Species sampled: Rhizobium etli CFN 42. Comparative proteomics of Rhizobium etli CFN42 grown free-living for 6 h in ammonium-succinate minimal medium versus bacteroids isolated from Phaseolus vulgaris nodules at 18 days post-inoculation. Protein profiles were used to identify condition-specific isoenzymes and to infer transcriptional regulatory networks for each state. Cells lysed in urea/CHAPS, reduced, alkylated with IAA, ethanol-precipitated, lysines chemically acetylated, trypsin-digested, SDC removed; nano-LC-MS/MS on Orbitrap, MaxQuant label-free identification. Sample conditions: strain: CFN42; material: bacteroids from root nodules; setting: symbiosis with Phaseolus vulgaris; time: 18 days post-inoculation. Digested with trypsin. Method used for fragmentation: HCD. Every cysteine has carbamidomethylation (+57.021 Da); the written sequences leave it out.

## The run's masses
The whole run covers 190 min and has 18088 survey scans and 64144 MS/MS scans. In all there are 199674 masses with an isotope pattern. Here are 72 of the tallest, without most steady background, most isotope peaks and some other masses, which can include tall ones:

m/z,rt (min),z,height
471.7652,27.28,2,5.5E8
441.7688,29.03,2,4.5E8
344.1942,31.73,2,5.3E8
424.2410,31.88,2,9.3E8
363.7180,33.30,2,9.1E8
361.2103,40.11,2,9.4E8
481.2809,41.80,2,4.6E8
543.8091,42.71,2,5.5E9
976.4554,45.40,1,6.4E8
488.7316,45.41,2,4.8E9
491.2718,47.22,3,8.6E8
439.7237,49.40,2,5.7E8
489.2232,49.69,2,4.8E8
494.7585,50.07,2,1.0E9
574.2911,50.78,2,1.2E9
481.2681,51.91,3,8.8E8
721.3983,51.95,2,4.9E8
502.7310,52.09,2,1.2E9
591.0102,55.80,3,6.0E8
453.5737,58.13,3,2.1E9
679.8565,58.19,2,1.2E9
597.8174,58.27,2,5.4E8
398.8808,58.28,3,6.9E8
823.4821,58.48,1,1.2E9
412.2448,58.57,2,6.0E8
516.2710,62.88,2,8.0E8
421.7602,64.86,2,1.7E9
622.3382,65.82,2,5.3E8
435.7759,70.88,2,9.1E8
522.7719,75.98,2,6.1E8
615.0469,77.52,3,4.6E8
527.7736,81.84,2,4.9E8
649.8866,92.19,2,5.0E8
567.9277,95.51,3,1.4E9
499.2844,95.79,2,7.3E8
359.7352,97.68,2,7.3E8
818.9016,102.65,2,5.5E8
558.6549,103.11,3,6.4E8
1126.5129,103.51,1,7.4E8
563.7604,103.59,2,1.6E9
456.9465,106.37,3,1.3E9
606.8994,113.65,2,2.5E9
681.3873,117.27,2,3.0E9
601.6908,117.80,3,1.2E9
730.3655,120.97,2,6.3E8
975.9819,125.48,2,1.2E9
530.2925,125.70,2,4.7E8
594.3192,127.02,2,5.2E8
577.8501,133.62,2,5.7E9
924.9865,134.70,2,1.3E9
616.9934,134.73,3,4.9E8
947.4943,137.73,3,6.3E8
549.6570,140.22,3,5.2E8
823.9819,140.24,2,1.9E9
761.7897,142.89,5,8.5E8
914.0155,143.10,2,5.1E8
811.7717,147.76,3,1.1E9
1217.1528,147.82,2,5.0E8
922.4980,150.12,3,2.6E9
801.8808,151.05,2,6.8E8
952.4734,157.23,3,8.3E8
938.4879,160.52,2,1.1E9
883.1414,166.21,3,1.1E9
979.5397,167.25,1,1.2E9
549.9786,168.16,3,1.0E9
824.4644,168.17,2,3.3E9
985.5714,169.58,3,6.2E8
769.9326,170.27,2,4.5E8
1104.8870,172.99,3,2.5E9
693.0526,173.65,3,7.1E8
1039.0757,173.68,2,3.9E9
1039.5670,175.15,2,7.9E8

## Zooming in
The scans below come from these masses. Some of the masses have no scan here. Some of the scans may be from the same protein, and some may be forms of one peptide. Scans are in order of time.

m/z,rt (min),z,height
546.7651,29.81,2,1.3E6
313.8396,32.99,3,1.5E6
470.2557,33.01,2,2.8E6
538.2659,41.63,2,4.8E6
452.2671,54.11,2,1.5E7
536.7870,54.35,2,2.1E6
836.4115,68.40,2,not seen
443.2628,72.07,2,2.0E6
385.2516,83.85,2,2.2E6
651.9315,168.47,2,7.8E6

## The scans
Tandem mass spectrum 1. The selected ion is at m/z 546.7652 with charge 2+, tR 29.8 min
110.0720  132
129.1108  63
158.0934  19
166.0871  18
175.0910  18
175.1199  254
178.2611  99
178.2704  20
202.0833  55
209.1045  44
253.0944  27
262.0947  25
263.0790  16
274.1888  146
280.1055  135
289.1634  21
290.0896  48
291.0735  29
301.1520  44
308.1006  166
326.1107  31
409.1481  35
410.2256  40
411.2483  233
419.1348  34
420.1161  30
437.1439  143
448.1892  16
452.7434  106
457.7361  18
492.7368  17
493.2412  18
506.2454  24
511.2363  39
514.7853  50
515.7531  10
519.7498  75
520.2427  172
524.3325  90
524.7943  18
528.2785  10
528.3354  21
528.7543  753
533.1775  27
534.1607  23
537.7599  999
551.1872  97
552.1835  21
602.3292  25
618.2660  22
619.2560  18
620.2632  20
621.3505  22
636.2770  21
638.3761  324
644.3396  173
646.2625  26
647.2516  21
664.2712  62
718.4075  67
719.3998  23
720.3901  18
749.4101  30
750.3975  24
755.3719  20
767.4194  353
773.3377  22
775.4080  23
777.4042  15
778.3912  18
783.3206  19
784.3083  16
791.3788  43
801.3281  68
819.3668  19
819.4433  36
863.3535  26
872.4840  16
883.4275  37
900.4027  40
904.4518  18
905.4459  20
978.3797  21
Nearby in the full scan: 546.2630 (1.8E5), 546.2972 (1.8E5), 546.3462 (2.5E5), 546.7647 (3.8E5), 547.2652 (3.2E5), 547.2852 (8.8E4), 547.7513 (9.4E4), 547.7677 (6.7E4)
Putative IDs: no reliable match

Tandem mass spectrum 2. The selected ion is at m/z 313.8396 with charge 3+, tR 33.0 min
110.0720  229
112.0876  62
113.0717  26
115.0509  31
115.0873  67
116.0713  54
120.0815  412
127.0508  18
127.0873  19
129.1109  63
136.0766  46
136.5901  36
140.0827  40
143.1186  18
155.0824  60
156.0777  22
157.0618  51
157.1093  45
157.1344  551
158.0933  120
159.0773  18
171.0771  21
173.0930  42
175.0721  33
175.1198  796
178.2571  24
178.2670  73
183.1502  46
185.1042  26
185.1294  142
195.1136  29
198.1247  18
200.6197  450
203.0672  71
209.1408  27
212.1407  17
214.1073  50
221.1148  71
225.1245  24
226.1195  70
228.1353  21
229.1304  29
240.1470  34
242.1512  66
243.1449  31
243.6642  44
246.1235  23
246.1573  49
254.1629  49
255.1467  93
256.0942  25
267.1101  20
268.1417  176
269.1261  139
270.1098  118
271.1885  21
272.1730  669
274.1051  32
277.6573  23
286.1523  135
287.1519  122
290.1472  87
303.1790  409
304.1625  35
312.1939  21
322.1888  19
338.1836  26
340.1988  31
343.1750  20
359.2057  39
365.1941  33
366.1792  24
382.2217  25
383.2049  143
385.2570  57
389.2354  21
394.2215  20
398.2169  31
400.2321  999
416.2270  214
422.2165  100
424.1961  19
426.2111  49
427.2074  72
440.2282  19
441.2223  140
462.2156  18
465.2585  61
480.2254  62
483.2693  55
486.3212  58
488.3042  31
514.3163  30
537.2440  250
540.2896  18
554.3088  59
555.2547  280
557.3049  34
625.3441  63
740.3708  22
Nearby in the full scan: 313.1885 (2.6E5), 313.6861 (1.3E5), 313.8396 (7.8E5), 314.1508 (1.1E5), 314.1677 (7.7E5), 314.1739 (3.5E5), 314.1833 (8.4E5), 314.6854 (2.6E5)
Putative IDs:
1) ERPGDIPR: 99%
Protein: Nif-specific regulatory protein (nifA, P54931)
What each peak is: 175.12 [y1] | 272.17 [y2] | 136.59 [y2^2+] | 385.26 [y3] | 557.30 [y5] | 286.15 [b2] | 383.20 [b3] | 440.23 [b4] | 555.25 [b5] | 157.11 [y1-H2O] | 158.09 [y1-NH3] | 254.16 [y2-H2O] | 255.15 [y2-NH3] | 268.14 [b2-H2O] | 269.13 [b2-NH3] | 365.19 [b3-H2O] | 366.18 [b3-NH3] | 422.22 [b4-H2O] | 537.24 [b5-H2O] | 270.11 [internal PGD] | 426.21 [internal RPGD] | 112.09 [Imm-R-NH3]

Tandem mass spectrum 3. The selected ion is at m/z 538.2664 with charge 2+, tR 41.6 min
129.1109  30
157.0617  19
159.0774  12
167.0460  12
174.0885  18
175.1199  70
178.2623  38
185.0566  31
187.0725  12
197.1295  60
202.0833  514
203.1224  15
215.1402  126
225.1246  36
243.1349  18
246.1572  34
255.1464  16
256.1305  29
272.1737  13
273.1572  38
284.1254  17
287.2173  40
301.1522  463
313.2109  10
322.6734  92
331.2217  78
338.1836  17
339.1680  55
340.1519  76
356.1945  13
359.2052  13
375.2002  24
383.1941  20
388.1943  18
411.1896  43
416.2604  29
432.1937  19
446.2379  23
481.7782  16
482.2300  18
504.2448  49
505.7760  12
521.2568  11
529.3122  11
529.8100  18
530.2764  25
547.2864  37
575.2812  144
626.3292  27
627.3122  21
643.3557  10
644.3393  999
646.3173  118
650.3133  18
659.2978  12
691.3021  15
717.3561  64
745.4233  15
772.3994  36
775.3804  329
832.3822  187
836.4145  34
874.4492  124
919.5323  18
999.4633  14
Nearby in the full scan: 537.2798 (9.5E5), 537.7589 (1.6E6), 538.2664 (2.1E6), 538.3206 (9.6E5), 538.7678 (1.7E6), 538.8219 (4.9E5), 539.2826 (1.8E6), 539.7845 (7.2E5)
Putative IDs:
1) SNVMPTSSPR: 99%
Protein: Nif-specific regulatory protein (nifA, P54931)
What each peak is: 175.12 [y1] | 272.17 [y2] | 359.21 [y3] | 446.24 [y4] | 547.29 [y5] | 644.34 [y6] | 322.67 [y6^2+] | 775.38 [y7] | 388.19 [y7^2+] | 874.45 [y8] | 202.08 [b2] | 301.15 [b3] | 432.19 [b4] | 255.15 [y2-NH3] | 626.33 [y6-H2O] | 627.31 [y6-NH3] | 185.06 [b2-NH3] | 284.13 [b3-NH3] | 174.09 [a2] | 273.16 [a3]

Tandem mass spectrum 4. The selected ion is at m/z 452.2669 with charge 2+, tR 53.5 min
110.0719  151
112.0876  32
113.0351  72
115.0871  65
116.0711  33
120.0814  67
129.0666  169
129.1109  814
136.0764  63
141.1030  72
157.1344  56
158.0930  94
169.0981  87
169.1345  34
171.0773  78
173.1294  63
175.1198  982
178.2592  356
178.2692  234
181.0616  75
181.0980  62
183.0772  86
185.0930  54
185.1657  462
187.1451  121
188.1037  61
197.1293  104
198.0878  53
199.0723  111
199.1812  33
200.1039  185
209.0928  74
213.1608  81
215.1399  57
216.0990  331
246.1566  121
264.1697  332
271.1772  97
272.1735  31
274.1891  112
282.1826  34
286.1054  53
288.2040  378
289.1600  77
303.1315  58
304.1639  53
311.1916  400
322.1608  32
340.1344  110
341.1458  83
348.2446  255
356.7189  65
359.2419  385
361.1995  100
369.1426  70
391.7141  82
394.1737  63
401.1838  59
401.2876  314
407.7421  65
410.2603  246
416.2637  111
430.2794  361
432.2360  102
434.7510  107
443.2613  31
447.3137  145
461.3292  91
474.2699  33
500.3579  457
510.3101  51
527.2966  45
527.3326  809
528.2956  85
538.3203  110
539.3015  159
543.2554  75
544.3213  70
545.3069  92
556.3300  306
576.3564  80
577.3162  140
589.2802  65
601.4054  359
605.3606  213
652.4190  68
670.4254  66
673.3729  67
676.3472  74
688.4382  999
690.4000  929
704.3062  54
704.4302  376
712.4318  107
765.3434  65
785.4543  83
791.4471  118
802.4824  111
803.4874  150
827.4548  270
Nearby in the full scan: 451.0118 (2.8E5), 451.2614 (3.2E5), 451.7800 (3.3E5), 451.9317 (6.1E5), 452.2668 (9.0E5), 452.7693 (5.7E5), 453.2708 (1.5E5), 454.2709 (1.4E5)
Putative IDs:
1) TNSTVLLR: 99%
Protein: Nif-specific regulatory protein (nifA, P54931)
What each peak is: 175.12 [y1] | 288.20 [y2] | 401.29 [y3] | 500.36 [y4] | 601.41 [y5] | 688.44 [y6] | 802.48 [y7] | 216.10 [b2] | 303.13 [b3] | 158.09 [y1-NH3] | 271.18 [y2-NH3] | 670.43 [y6-H2O] | 785.45 [y7-NH3] | 198.09 [b2-H2O] | 199.07 [b2-NH3] | 286.11 [b3-NH3] | 188.10 [a2] | 443.26 [prec-H2O^2+] | 112.09 [Imm-R-NH3]

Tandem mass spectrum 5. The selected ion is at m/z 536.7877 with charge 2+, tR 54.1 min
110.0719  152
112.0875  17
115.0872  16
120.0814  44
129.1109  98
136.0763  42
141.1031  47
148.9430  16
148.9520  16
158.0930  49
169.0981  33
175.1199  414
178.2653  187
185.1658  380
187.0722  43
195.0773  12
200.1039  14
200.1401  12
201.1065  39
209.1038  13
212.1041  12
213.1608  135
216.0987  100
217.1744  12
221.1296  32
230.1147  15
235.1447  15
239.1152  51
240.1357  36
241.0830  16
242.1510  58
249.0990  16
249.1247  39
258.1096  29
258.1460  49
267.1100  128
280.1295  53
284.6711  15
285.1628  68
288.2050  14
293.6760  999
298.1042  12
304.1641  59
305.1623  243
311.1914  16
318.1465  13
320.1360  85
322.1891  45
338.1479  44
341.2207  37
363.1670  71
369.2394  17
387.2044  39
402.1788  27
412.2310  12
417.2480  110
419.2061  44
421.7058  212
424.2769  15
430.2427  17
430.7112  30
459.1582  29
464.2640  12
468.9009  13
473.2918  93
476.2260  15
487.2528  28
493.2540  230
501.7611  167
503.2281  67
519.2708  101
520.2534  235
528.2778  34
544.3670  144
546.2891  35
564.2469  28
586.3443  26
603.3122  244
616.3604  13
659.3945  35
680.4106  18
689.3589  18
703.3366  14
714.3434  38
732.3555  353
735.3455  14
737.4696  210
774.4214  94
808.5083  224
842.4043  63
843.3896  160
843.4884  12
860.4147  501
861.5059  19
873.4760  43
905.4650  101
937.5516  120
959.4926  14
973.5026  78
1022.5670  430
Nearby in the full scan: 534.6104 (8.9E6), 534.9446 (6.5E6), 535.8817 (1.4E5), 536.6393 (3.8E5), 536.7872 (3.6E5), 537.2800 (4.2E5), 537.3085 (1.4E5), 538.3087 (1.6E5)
Putative IDs:
1) VLQEGELER: 99%
Protein: Nif-specific regulatory protein (nifA, P54931)
What each peak is: 175.12 [y1] | 304.16 [y2] | 417.25 [y3] | 546.29 [y4] | 603.31 [y5] | 732.36 [y6] | 860.41 [y7] | 430.71 [y7^2+] | 973.50 [y8] | 487.25 [y8^2+] | 213.16 [b2] | 341.22 [b3] | 158.09 [y1-NH3] | 714.34 [y6-H2O] | 842.40 [y7-H2O] | 843.39 [y7-NH3] | 421.71 [y7-H2O^2+] | 185.17 [a2] | 528.28 [prec-NH3^2+] | 112.09 [Imm-R-NH3]

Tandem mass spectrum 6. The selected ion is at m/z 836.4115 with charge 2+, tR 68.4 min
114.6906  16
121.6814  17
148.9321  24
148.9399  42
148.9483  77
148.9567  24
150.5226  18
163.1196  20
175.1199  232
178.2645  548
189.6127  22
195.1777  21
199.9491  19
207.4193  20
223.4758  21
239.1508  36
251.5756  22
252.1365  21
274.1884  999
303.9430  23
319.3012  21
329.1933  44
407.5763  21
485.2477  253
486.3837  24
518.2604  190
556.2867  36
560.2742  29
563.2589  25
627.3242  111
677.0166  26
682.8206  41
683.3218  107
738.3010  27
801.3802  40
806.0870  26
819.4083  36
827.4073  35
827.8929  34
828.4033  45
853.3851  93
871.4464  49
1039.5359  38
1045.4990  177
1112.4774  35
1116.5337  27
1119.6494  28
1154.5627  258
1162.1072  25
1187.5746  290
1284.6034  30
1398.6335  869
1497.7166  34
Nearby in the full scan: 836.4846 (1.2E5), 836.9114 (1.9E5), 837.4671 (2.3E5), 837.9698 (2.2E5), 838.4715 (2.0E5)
Putative IDs:
1) VRNDAAPFPADEDVR: 99%
Protein: Nif-specific regulatory protein (nifA, P54931)
What each peak is: 175.12 [y1] | 274.19 [y2] | 518.26 [y4] | 801.38 [y7] | 1045.50 [y9] | 1116.53 [y10] | 1187.57 [y11] | 485.25 [b4] | 556.29 [b5] | 627.32 [b6] | 871.45 [b8] | 1039.54 [b10] | 1154.56 [b11] | 1398.63 [b13] | 1497.72 [b14] | 239.15 [b2-NH3] | 827.41 [prec-H2O^2+] | 827.89 [prec-NH3^2+]

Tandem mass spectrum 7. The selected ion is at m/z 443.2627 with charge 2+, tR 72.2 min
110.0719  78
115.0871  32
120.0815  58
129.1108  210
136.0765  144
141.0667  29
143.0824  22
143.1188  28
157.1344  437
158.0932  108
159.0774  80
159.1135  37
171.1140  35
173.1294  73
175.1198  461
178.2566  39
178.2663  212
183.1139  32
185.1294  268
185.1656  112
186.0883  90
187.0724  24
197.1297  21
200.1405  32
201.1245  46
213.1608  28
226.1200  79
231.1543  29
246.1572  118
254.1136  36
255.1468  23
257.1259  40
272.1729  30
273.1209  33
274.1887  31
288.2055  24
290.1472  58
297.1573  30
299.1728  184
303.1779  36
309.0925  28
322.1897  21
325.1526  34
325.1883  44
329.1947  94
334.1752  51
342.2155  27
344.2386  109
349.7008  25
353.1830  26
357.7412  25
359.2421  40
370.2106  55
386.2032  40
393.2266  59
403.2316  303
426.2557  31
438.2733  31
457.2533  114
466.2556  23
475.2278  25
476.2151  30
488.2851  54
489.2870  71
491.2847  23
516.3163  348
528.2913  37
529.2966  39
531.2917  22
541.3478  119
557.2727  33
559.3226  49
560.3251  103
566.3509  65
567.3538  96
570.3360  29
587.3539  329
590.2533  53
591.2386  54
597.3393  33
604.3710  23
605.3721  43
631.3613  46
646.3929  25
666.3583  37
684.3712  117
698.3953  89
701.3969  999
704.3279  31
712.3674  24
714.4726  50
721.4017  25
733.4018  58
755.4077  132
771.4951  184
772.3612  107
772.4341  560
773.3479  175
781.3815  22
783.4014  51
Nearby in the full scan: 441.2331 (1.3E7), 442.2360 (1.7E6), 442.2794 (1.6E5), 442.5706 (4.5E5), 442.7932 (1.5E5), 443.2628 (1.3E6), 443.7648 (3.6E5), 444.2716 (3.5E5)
Putative IDs:
1) LANALLDR: 99%
Protein: Nif-specific regulatory protein (nifA, P54931)
What each peak is: 175.12 [y1] | 290.15 [y2] | 403.23 [y3] | 516.32 [y4] | 587.35 [y5] | 701.40 [y6] | 772.43 [y7] | 185.13 [b2] | 299.17 [b3] | 370.21 [b4] | 158.09 [y1-NH3] | 273.12 [y2-NH3] | 386.20 [y3-NH3] | 684.37 [y6-NH3] | 755.41 [y7-NH3] | 353.18 [b4-NH3] | 157.13 [a2] | 342.22 [a4] | 186.09 [internal AN] | 257.13 [internal ANA]

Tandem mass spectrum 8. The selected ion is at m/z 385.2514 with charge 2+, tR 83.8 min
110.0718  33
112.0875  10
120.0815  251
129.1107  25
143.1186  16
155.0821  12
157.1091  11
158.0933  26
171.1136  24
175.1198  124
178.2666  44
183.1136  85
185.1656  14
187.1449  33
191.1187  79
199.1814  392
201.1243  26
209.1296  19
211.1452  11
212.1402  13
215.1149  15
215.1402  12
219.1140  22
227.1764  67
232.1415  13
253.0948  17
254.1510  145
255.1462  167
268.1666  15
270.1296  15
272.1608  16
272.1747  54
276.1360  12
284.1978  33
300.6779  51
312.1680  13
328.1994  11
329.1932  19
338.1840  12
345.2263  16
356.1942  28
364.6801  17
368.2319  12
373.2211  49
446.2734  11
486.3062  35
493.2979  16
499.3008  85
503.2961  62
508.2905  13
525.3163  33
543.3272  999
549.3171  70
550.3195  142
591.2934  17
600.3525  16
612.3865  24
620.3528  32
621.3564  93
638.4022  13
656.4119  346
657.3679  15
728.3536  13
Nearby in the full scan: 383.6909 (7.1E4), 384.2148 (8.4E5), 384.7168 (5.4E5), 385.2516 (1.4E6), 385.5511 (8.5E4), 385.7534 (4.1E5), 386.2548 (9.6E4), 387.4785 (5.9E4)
Putative IDs:
1) ILGLTPR: 99%
Protein: Nif-specific regulatory protein (nifA, P54931)
What each peak is: 175.12 [y1] | 272.17 [y2] | 373.22 [y3] | 486.31 [y4] | 543.33 [y5] | 656.41 [y6] | 227.18 [b2] | 284.20 [b3] | 157.11 [y1-H2O] | 158.09 [y1-NH3] | 255.15 [y2-NH3] | 356.19 [y3-NH3] | 525.32 [y5-H2O] | 638.40 [y6-H2O] | 199.18 [a2] | 143.12 [internal LG-CO] | 171.11 [internal LG] | 187.14 [internal LT-CO] | 215.14 [internal LT] | 254.15 [internal GLT-H2O] | 272.16 [internal GLT] | 112.09 [Imm-R-NH3]

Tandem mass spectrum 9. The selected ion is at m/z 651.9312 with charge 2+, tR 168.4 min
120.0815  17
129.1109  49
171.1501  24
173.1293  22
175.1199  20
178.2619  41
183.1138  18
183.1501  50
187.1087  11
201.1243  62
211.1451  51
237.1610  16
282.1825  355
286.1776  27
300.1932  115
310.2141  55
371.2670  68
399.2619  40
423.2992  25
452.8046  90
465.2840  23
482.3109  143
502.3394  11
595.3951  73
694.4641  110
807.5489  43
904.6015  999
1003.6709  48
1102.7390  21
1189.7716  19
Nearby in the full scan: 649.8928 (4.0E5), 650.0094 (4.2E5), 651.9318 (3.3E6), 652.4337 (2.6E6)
Putative IDs:
1) ISVVPIVLPPLR: 99%
Protein: Nif-specific regulatory protein (nifA, P54931)
What each peak is: 175.12 [y1] | 482.31 [y4] | 595.40 [y5] | 694.46 [y6] | 807.55 [y7] | 904.60 [y8] | 452.80 [y8^2+] | 1003.67 [y9] | 502.34 [y9^2+] | 1102.74 [y10] | 1189.77 [y11] | 201.12 [b2] | 300.19 [b3] | 399.26 [b4] | 465.28 [y4-NH3] | 183.11 [b2-H2O] | 282.18 [b3-H2O] | 173.13 [a2] | 371.27 [a4] | 183.15 [internal PI-CO] | 187.11 [internal SV] | 211.15 [internal PI] | 286.18 [internal SVV] | 310.21 [internal VPI] | 423.30 [internal PIVL]

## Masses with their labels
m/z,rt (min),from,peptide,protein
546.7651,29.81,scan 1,unknown,-
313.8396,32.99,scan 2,ERPGDIPR,nifA
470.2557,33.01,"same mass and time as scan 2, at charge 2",ERPGDIPR,nifA
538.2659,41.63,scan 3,SNVMPTSSPR,nifA
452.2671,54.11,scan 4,TNSTVLLR,nifA
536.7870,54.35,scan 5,VLQEGELER,nifA
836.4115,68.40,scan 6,VRNDAAPFPADEDVR,nifA
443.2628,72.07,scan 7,LANALLDR,nifA
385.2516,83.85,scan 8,ILGLTPR,nifA
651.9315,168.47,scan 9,ISVVPIVLPPLR,nifA

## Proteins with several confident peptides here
- Scans 2, 3, 4, 5, 6, 7, 8 and 9: 8 peptides of Nif-specific regulatory protein (nifA, P54931). These scans cover residues 160-174, 249-256, 344-352, 390-417, 499-508 and 562-568 of its 584 residues.